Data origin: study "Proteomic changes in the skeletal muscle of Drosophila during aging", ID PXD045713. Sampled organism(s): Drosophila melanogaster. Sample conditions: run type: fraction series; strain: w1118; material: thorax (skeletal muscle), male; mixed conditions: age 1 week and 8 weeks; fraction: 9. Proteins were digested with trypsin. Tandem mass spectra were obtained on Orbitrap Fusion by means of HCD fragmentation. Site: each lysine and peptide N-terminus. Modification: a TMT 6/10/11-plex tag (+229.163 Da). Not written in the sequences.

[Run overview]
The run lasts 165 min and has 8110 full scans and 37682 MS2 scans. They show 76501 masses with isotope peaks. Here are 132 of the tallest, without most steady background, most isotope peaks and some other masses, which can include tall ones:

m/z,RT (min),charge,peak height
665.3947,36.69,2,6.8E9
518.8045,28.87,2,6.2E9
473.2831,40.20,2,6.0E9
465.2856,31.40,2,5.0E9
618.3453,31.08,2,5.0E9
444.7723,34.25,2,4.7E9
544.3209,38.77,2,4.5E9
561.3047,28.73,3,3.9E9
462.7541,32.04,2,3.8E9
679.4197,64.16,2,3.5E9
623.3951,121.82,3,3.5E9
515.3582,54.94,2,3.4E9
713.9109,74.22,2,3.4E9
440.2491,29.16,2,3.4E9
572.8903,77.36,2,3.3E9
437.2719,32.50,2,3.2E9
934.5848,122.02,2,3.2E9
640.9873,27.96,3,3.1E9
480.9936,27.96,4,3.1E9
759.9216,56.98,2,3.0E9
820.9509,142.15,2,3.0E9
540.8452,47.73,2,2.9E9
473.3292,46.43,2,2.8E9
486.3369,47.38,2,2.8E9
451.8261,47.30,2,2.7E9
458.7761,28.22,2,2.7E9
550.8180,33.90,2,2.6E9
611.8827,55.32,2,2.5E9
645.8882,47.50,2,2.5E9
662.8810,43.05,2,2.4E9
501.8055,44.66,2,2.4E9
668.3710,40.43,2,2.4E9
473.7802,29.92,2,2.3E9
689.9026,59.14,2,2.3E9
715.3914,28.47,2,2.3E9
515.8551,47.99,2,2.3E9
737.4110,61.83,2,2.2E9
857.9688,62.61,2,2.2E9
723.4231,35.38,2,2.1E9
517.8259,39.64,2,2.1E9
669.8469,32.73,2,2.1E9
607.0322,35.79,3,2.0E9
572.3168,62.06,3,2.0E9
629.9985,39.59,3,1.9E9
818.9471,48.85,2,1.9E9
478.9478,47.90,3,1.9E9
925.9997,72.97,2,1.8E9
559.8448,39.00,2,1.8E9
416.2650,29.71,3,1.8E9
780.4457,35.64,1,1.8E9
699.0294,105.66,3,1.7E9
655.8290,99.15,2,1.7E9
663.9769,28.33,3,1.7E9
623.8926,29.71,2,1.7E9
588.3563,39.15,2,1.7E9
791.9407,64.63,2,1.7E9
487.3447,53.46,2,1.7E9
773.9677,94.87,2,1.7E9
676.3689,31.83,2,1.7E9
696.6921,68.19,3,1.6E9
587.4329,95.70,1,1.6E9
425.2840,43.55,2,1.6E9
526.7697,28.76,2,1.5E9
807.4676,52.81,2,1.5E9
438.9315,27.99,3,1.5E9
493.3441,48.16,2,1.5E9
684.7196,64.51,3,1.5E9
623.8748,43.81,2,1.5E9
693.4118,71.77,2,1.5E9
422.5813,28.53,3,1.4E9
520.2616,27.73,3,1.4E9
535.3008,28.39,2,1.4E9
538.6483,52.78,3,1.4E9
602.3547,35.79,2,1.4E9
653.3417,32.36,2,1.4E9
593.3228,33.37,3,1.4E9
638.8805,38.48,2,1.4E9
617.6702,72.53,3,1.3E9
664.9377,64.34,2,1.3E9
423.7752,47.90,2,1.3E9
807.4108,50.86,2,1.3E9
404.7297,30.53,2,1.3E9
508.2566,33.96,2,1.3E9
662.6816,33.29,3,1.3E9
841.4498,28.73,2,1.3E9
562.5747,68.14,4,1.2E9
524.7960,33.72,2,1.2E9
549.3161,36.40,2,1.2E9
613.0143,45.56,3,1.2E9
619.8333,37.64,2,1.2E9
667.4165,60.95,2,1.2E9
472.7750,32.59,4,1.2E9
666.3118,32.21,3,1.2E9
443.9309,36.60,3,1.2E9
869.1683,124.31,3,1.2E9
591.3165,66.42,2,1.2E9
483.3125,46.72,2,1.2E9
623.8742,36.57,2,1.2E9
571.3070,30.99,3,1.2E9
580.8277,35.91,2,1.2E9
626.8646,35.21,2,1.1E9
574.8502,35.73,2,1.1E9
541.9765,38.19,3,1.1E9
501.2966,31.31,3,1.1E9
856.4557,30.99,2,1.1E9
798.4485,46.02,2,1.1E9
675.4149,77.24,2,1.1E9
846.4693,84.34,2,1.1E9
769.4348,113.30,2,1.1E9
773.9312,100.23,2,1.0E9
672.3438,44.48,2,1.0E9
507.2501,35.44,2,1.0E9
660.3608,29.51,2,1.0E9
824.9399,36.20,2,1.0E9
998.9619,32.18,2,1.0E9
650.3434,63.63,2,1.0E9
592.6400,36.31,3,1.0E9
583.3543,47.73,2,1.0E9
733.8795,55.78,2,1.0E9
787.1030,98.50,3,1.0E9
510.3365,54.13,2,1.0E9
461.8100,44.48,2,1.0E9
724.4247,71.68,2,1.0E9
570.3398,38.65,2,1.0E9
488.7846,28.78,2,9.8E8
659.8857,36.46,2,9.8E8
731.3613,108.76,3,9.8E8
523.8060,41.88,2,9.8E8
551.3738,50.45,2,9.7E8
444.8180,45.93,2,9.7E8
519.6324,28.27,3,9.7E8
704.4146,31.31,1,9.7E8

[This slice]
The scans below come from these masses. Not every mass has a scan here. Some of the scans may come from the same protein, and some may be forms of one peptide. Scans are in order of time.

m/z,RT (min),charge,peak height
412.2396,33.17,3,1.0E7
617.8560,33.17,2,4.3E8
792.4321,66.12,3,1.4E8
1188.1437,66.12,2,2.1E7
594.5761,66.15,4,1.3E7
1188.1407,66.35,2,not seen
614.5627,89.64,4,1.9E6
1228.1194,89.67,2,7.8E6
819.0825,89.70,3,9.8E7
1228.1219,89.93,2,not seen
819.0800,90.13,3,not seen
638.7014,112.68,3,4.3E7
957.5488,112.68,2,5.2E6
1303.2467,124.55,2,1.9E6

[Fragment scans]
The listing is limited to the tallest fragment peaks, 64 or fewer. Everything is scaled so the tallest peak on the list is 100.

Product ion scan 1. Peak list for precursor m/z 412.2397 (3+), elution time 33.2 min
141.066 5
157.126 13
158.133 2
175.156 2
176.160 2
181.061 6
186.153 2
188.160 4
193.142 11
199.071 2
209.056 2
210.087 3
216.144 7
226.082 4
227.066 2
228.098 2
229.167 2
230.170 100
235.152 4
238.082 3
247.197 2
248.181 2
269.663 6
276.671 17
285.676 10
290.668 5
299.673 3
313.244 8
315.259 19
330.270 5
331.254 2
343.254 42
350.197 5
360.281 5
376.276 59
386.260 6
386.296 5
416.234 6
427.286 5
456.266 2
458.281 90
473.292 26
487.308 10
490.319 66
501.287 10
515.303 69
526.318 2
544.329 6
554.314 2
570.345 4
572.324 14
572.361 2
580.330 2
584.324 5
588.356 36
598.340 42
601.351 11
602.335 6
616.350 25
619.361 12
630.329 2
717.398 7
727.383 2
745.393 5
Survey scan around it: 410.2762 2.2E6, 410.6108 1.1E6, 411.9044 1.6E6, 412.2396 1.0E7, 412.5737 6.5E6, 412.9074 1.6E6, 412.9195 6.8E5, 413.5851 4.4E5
Assigned peaks: [(230.170, "whole tag"), (315.259, "a1"), (343.254, "b1"), (376.276, "y1"), (458.281, "b2"), (473.292, "y2-NH3"), (487.308, "a3"), (490.319, "y2"), (515.303, "b3"), (588.356, "a4"), (598.340, "b4-H2O"), (601.351, "y3-H2O"), (602.335, "y3-NH3"), (616.350, "b4"), (619.361, "y3"), (717.398, "a5"), (727.383, "b5-H2O"), (745.393, "b5")]
Proposed peptides:
  LDGTENK (confident)
Protein: Enolase (Eno, P15007)

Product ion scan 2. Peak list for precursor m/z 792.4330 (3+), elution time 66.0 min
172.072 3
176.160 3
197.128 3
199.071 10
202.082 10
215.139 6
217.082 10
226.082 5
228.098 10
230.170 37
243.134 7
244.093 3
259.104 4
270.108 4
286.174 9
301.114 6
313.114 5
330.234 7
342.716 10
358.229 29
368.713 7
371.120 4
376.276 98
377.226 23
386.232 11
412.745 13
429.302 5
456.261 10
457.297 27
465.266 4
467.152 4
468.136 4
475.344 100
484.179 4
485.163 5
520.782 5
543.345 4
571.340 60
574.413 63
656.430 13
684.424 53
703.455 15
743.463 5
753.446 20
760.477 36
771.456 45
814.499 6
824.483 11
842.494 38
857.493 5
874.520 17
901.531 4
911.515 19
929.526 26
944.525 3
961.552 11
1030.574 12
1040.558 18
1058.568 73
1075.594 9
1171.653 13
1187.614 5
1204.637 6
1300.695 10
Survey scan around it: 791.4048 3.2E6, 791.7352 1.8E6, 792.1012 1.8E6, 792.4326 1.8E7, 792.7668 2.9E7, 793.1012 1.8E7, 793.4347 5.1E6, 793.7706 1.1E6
Assigned peaks: [(172.072, "internal-NG"), (199.071, "internal-SE-H2O"), (202.082, "internal-NS"), (215.139, "internal-EI-CO"), (217.082, "internal-SE"), (226.082, "internal-EN-H2O"), (230.170, "whole tag"), (243.134, "internal-EI"), (244.093, "internal-EN"), (259.104, "internal-SNG"), (301.114, "internal-NGE"), (330.234, "a1"), (358.229, "b1"), (376.276, "y1"), (429.302, "a2"), (457.297, "b2"), (475.344, "y2"), (543.345, "a3"), (571.340, "b3"), (574.413, "y3"), (656.430, "a4"), (684.424, "b4"), (703.455, "y4"), (743.463, "a5"), (753.446, "b5-H2O"), (760.477, "y5"), (771.456, "b5"), (814.499, "a6"), (824.483, "b6-H2O"), (842.494, "b6"), (857.493, "y6-NH3"), (874.520, "y6"), (901.531, "a7"), (911.515, "b7-H2O"), (929.526, "b7"), (944.525, "y7-NH3"), (961.552, "y7"), (1030.574, "a8"), (1040.558, "b8-H2O"), (1058.568, "b8"), (1075.594, "y8"), (1171.653, "b9"), (1187.614, "y9-NH3"), (1204.637, "y9"), (1300.695, "b10")]
Proposed peptides:
  QVNLSASEIENSNGEVVK (confident)
Protein: FI20725p1 (CG15293-RA, I7CDY4)

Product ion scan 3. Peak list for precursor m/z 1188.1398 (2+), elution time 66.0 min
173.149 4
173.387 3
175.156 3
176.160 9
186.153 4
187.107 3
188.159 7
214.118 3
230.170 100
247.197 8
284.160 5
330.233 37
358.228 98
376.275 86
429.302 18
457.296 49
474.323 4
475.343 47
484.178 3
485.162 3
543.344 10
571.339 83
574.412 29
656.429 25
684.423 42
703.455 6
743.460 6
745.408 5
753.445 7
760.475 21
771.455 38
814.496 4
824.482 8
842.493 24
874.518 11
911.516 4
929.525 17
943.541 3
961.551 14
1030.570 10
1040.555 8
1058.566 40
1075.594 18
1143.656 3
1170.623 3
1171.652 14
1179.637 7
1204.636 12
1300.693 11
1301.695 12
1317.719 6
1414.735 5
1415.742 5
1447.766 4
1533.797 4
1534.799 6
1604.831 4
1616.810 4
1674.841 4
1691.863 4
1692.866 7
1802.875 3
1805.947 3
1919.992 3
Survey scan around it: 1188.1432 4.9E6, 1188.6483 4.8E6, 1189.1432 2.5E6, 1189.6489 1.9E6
Same neutral mass as scan 2, in a different charge state and at about the same time. Recurring here: that scan's y2, y3, y4, y5, y6, y7, y8 and y9.
Assigned peaks: [(214.118, "internal-VN"), (230.170, "whole tag"), (330.233, "a1"), (358.228, "b1"), (376.275, "y1"), (429.302, "a2"), (457.296, "b2"), (475.343, "y2"), (543.344, "a3"), (571.339, "b3"), (574.412, "y3"), (656.429, "a4"), (684.423, "b4"), (703.455, "y4"), (743.460, "a5"), (753.445, "b5-H2O"), (760.475, "y5"), (771.455, "b5"), (814.496, "a6"), (824.482, "b6-H2O"), (842.493, "b6"), (874.518, "y6"), (911.516, "b7-H2O"), (929.525, "b7"), (943.541, "y7-H2O"), (961.551, "y7"), (1030.570, "a8"), (1040.555, "b8-H2O"), (1058.566, "b8"), (1075.594, "y8"), (1143.656, "a9"), (1171.652, "b9"), (1179.637, "parent-NH3^2"), (1204.636, "y9"), (1300.693, "b10"), (1301.695, "b10 M+1"), (1317.719, "y10"), (1414.735, "b11"), (1415.742, "b11 M+1"), (1533.797, "y12"), (1534.799, "y12 M+1"), (1604.831, "y13"), (1674.841, "y14-NH3"), (1691.863, "y14"), (1692.866, "y14 M+1")]
Proposed peptides:
  QVNLSASEIENSNGEVVK (confident)
Protein: FI20725p1 (CG15293-RA, I7CDY4)

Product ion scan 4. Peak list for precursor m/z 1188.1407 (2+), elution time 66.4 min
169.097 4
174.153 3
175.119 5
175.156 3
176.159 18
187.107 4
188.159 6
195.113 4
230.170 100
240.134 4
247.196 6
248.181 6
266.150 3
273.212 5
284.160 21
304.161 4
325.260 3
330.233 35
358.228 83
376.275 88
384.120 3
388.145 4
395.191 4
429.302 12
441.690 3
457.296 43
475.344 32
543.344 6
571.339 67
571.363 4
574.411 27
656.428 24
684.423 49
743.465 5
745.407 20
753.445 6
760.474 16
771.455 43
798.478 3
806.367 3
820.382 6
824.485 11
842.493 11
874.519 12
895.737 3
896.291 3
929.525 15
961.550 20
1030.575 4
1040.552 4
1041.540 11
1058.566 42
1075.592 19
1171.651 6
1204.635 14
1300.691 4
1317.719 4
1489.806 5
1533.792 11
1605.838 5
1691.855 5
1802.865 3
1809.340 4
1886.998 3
Same precursor as scan 3 and at about the same time. The peaks in common include scan 3's y5, y6, y7, y8, y9, y10, y12 and y14.
Assigned peaks: [(230.170, "whole tag"), (330.233, "a1"), (358.228, "b1"), (376.275, "y1"), (388.145, "internal-SNGE"), (429.302, "a2"), (457.296, "b2"), (475.344, "y2"), (543.344, "a3"), (571.339, "b3"), (574.411, "y3"), (656.428, "a4"), (684.423, "b4"), (743.465, "a5"), (753.445, "b5-H2O"), (760.474, "y5"), (771.455, "b5"), (824.485, "b6-H2O"), (842.493, "b6"), (874.519, "y6"), (929.525, "b7"), (961.550, "y7"), (1030.575, "a8"), (1040.552, "b8-H2O"), (1041.540, "b8-NH3"), (1058.566, "b8"), (1075.592, "y8"), (1171.651, "b9"), (1204.635, "y9"), (1300.691, "b10"), (1317.719, "y10"), (1533.792, "y12"), (1691.855, "y14")]
Proposed peptides:
  QVNLSASEIENSNGEVVK (confident)
Protein: FI20725p1 (CG15293-RA, I7CDY4)

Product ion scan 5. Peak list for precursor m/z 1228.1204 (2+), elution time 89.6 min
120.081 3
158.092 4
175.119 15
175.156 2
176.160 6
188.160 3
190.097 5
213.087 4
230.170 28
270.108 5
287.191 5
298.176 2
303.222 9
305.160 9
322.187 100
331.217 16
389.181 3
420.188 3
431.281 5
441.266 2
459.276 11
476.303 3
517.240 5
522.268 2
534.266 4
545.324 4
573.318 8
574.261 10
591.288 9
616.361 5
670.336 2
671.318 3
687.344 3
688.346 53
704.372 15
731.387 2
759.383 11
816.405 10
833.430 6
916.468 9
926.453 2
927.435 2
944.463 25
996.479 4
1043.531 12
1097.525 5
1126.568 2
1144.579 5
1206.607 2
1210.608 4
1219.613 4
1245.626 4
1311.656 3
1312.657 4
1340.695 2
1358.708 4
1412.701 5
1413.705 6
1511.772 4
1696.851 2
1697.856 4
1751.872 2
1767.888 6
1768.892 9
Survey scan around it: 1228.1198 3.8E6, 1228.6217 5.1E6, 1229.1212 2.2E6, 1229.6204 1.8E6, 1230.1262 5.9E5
Assigned peaks: [(120.081, "immonium F"), (158.092, "y1-NH3"), (175.119, "y1"), (213.087, "internal-PD"), (230.170, "whole tag"), (270.108, "internal-GPD"), (303.222, "a1"), (305.160, "y2-NH3"), (322.187, "y2"), (331.217, "b1"), (420.188, "y3-NH3"), (431.281, "a2"), (441.266, "b2-H2O"), (459.276, "b2"), (517.240, "y4-NH3"), (534.266, "y4"), (545.324, "a3"), (573.318, "b3"), (574.261, "y5-NH3"), (591.288, "y5"), (670.336, "b4-H2O"), (671.318, "b4-NH3"), (687.344, "y6-NH3"), (688.346, "b4"), (704.372, "y6"), (731.387, "a5"), (759.383, "b5"), (816.405, "b6"), (916.468, "a7"), (926.453, "b7-H2O"), (927.435, "b7-NH3"), (944.463, "b7"), (996.479, "y8"), (1043.531, "b8"), (1097.525, "y9"), (1126.568, "b9-H2O"), (1144.579, "b9"), (1210.608, "y10"), (1219.613, "parent-NH3^2"), (1245.626, "b10"), (1311.656, "y11"), (1312.657, "y11 M+1"), (1340.695, "b11-H2O"), (1358.708, "b11"), (1412.701, "y12"), (1413.705, "y12 M+1"), (1511.772, "y13"), (1696.851, "y15"), (1697.856, "y15 M+1"), (1751.872, "b14"), (1767.888, "y16"), (1768.892, "y16 M+1")]
Proposed peptides:
  TQNDAGQVTTLTYELGPDFR (confident)
Protein: FI20725p1 (CG15293-RA, I7CDY4)

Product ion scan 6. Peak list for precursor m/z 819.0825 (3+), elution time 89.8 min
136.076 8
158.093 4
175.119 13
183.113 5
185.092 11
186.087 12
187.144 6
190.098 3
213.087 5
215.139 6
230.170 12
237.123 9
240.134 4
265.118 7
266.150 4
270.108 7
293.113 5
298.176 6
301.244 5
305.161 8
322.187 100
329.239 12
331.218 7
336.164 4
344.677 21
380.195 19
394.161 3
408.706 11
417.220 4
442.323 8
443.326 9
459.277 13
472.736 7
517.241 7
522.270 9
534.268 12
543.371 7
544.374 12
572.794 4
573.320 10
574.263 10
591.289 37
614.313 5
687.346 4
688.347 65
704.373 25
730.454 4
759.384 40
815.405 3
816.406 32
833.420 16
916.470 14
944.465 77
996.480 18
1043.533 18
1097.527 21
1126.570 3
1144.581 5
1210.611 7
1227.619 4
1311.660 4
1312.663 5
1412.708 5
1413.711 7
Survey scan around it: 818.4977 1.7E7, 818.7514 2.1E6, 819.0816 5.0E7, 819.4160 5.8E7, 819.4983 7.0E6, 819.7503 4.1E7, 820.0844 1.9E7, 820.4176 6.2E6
The same neutral mass as scan 5, at another charge and at about the same time. Recurring here: that scan's y4, y5, y6, y8, y9, y10, y11 and y12.
Assigned peaks: [(136.076, "immonium Y"), (158.093, "y1-NH3"), (175.119, "y1"), (185.092, "internal-PD-CO"), (186.087, "internal-GQ"), (187.144, "internal-TL-CO"), (213.087, "internal-PD"), (215.139, "internal-TL"), (230.170, "whole tag"), (237.123, "internal-TY-CO"), (265.118, "internal-TY"), (270.108, "internal-GPD"), (293.113, "internal-YE"), (305.161, "y2-NH3"), (322.187, "y2"), (331.218, "b1"), (394.161, "internal-TYE"), (459.277, "b2"), (517.241, "y4-NH3"), (534.268, "y4"), (573.320, "b3"), (574.263, "y5-NH3"), (591.289, "y5"), (687.346, "y6-NH3"), (688.347, "b4"), (704.373, "y6"), (759.384, "b5"), (815.405, "y7-H2O"), (816.406, "b6"), (833.420, "y7"), (916.470, "a7"), (944.465, "b7"), (996.480, "y8"), (1043.533, "b8"), (1097.527, "y9"), (1126.570, "b9-H2O"), (1144.581, "b9"), (1210.611, "y10"), (1227.619, "b10-H2O"), (1311.660, "y11"), (1312.663, "y11 M+1"), (1412.708, "y12"), (1413.711, "y12 M+1")]
Proposed peptides:
  TQNDAGQVTTLTYELGPDFR (confident)
Protein: FI20725p1 (CG15293-RA, I7CDY4)

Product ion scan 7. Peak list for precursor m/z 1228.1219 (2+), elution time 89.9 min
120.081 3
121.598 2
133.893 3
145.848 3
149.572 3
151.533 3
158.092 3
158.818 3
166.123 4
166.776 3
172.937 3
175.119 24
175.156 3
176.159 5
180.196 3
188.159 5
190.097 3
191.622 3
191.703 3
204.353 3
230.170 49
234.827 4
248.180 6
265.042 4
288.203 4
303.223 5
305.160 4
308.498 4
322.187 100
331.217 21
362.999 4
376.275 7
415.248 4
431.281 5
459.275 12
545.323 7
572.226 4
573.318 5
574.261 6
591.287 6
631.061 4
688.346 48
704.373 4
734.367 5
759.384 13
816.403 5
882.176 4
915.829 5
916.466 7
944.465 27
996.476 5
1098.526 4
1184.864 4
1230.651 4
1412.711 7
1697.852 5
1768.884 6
The same precursor as scan 5 and at about the same time. Shared peaks include that scan's b6, b7, y1, y2, y5, y6, y8 and y12.
Assigned peaks: [(120.081, "immonium F"), (158.092, "y1-NH3"), (175.119, "y1"), (230.170, "whole tag"), (303.223, "a1"), (305.160, "y2-NH3"), (322.187, "y2"), (331.217, "b1"), (431.281, "a2"), (459.275, "b2"), (545.323, "a3"), (573.318, "b3"), (574.261, "y5-NH3"), (591.287, "y5"), (688.346, "b4"), (704.373, "y6"), (759.384, "b5"), (816.403, "b6"), (916.466, "a7"), (944.465, "b7"), (996.476, "y8"), (1412.711, "y12")]
Proposed peptides:
  TQNDAGQVTTLTYELGPDFR (confident)
Protein: FI20725p1 (CG15293-RA, I7CDY4)

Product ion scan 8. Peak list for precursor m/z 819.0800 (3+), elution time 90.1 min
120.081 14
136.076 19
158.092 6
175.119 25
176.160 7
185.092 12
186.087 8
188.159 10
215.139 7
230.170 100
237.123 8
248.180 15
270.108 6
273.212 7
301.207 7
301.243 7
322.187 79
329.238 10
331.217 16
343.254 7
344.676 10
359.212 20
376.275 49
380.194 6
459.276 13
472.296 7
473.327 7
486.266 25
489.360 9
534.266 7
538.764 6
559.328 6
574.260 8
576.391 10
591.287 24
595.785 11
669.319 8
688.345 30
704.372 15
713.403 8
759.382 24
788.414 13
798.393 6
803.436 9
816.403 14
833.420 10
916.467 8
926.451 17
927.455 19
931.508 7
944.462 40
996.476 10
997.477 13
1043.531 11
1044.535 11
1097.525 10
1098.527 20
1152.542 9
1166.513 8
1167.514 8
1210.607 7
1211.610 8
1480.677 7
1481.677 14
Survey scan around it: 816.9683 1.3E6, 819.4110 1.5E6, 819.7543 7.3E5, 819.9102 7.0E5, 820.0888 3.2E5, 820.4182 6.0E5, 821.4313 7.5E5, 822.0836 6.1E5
The same precursor as scan 6 and at about the same time. The peaks in common include scan 6's y2, y4, y5, y6, y7, y8, y9 and y10.
Assigned peaks: [(120.081, "immonium F"), (136.076, "immonium Y"), (158.092, "y1-NH3"), (175.119, "y1"), (186.087, "internal-GQ"), (215.139, "internal-TL"), (230.170, "whole tag"), (270.108, "internal-GPD"), (322.187, "y2"), (331.217, "b1"), (459.276, "b2"), (534.266, "y4"), (574.260, "y5-NH3"), (591.287, "y5"), (688.345, "b4"), (704.372, "y6"), (759.382, "b5"), (788.414, "a6"), (798.393, "b6-H2O"), (816.403, "b6"), (833.420, "y7"), (916.467, "a7"), (926.451, "b7-H2O"), (927.455, "b7-H2O M+1"), (944.462, "b7"), (996.476, "y8"), (1043.531, "b8"), (1044.535, "b8 M+1"), (1097.525, "y9"), (1210.607, "y10"), (1211.610, "y10 M+1")]
Proposed peptides:
  TQNDAGQVTTLTYELGPDFR (confident)
Protein: FI20725p1 (CG15293-RA, I7CDY4)

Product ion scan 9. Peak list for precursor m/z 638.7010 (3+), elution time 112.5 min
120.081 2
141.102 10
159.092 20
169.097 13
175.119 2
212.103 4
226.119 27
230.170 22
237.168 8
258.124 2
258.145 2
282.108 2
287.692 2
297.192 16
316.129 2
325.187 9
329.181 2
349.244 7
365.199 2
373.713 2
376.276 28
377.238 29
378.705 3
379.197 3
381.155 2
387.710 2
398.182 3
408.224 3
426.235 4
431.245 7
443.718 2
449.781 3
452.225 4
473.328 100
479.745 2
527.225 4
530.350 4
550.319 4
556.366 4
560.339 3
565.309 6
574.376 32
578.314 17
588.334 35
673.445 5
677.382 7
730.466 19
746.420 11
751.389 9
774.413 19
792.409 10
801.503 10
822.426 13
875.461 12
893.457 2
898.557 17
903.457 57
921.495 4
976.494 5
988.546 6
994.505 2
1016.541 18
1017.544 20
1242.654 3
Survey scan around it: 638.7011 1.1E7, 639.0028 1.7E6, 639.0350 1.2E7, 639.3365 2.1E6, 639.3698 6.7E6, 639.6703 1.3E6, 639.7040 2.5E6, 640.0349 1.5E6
Assigned peaks: [(120.081, "immonium F"), (141.102, "internal-PA-CO"), (159.092, "immonium W"), (169.097, "internal-PA"), (212.103, "internal-PN"), (226.119, "internal-PAG"), (230.170, "whole tag"), (237.168, "y2^2"), (258.145, "internal-GVT"), (287.692, "y3^2"), (316.129, "internal-WE"), (325.187, "internal-PAGV"), (329.181, "internal-AGVT"), (349.244, "a1"), (376.276, "y1"), (377.238, "b1"), (398.182, "internal-PNW"), (426.235, "internal-PAGVT"), (449.781, "y7^2"), (473.328, "y2"), (527.225, "internal-PNWE"), (556.366, "y3-H2O"), (560.339, "a3"), (574.376, "y3"), (588.334, "b3"), (673.445, "y4"), (730.466, "y5"), (746.420, "a4"), (774.413, "b4"), (801.503, "y6"), (875.461, "a5"), (898.557, "y7"), (903.457, "b5"), (988.546, "a6"), (1016.541, "b6"), (1017.544, "b6 M+1")]
Proposed peptides:
  FPNWELPAGVTPK (confident)
Protein: FI20725p1 (CG15293-RA, I7CDY4)

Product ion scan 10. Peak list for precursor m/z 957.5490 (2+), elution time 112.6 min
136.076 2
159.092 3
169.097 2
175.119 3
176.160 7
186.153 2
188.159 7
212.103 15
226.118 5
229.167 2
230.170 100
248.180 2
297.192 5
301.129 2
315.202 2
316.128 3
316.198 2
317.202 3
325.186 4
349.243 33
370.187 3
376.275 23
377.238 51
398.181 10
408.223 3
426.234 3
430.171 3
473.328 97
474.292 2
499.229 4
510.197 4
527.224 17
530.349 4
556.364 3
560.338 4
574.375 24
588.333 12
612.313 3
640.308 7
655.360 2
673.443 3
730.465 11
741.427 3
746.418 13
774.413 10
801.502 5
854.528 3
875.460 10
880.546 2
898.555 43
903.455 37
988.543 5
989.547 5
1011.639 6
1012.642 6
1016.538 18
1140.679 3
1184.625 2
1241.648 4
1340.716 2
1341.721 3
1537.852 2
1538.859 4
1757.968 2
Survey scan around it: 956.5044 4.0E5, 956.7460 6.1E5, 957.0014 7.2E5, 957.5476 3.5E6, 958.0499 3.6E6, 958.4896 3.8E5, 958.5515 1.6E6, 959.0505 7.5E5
Same neutral mass as scan 9, in a different charge state and at about the same time. Recurring here: that scan's b6, y1, y2, y3, y4, y5, y6 and y7.
Assigned peaks: [(159.092, "immonium W"), (169.097, "internal-PA"), (212.103, "internal-PN"), (226.118, "internal-PAG"), (230.170, "whole tag"), (301.129, "internal-NW"), (316.128, "internal-WE"), (325.186, "internal-PAGV"), (349.243, "a1"), (376.275, "y1"), (377.238, "b1"), (398.181, "internal-PNW"), (426.234, "internal-PAGVT"), (430.171, "internal-NWE"), (473.328, "y2"), (474.292, "b2"), (527.224, "internal-PNWE"), (556.364, "y3-H2O"), (560.338, "a3"), (574.375, "y3"), (588.333, "b3"), (640.308, "internal-PNWEL"), (673.443, "y4"), (730.465, "y5"), (746.418, "a4"), (774.413, "b4"), (801.502, "y6"), (875.460, "a5"), (880.546, "y7-H2O"), (898.555, "y7"), (903.455, "b5"), (988.543, "a6"), (989.547, "a6 M+1"), (1011.639, "y8"), (1012.642, "y8 M+1"), (1016.538, "b6"), (1140.679, "y9"), (1184.625, "b8"), (1241.648, "b9"), (1340.716, "b10"), (1341.721, "b10 M+1"), (1537.852, "y12"), (1538.859, "y12 M+1")]
Proposed peptides:
  FPNWELPAGVTPK (confident)
Protein: FI20725p1 (CG15293-RA, I7CDY4)

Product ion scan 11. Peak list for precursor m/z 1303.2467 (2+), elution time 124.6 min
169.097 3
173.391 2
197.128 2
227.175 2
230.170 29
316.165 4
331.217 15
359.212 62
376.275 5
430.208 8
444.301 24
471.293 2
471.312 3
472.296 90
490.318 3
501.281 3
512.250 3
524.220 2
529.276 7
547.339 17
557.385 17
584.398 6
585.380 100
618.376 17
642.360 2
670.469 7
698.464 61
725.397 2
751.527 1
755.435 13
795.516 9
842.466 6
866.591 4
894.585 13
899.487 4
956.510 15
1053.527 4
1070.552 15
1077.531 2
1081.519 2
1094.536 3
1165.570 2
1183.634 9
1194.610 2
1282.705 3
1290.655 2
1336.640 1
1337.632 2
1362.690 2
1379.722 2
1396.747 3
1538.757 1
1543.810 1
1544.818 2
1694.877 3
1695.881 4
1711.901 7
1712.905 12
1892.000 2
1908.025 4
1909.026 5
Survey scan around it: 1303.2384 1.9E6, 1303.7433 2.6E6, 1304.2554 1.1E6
Assigned peaks: [(169.097, "internal-PA"), (197.128, "internal-PV"), (227.175, "internal-II"), (230.170, "whole tag"), (316.165, "internal-PAF"), (331.217, "a1"), (359.212, "b1"), (376.275, "y1"), (430.208, "internal-PAFN"), (444.301, "a2"), (472.296, "b2"), (490.318, "y2"), (529.276, "internal-PAFNV"), (547.339, "y3"), (557.385, "a3"), (585.380, "b3"), (618.376, "y4"), (642.360, "internal-PAFNVI"), (670.469, "a4"), (698.464, "b4"), (755.435, "y5"), (795.516, "b5"), (842.466, "y6"), (866.591, "a6"), (894.585, "b6"), (899.487, "y7"), (956.510, "y8"), (1053.527, "y9-NH3"), (1070.552, "y9"), (1183.634, "y10"), (1282.705, "y11"), (1379.722, "y12-NH3"), (1396.747, "y12"), (1543.810, "y13"), (1544.818, "y13 M+1"), (1694.877, "y15-NH3"), (1695.881, "y15-NH3 M+1"), (1711.901, "y15"), (1712.905, "y15 M+1"), (1908.025, "y17"), (1909.026, "y17 M+1")]
Proposed peptides:
  EIILPVPAFNVINGGSHAGNK (confident)
Protein: Enolase (Eno, P15007)

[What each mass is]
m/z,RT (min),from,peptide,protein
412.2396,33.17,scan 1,LDGTENK,Eno
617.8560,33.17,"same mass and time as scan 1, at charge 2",LDGTENK,Eno
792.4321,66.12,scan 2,QVNLSASEIENSNGEVVK,FI20725p1 (I7CDY4)
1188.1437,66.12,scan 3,QVNLSASEIENSNGEVVK,FI20725p1 (I7CDY4)
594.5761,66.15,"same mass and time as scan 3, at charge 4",QVNLSASEIENSNGEVVK,FI20725p1 (I7CDY4)
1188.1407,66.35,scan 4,QVNLSASEIENSNGEVVK,FI20725p1 (I7CDY4)
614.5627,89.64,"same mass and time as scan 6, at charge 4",TQNDAGQVTTLTYELGPDFR,FI20725p1 (I7CDY4)
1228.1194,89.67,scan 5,TQNDAGQVTTLTYELGPDFR,FI20725p1 (I7CDY4)
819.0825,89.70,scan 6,TQNDAGQVTTLTYELGPDFR,FI20725p1 (I7CDY4)
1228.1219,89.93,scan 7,TQNDAGQVTTLTYELGPDFR,FI20725p1 (I7CDY4)
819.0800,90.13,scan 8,TQNDAGQVTTLTYELGPDFR,FI20725p1 (I7CDY4)
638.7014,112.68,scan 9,FPNWELPAGVTPK,FI20725p1 (I7CDY4)
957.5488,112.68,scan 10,FPNWELPAGVTPK,FI20725p1 (I7CDY4)
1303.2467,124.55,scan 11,EIILPVPAFNVINGGSHAGNK,Eno

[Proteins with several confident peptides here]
- Scans 1 and 11: 2 peptides of Enolase (Eno, P15007). These scans cover residues 164-170 and 209-229 of its 500 residues.
- Scans 2, 3, 4, 5, 6, 7, 8, 9 and 10: 3 peptides of FI20725p1 (CG15293-RA, I7CDY4). These scans cover residues 75-94, 157-169 and 296-313 of its 346 residues.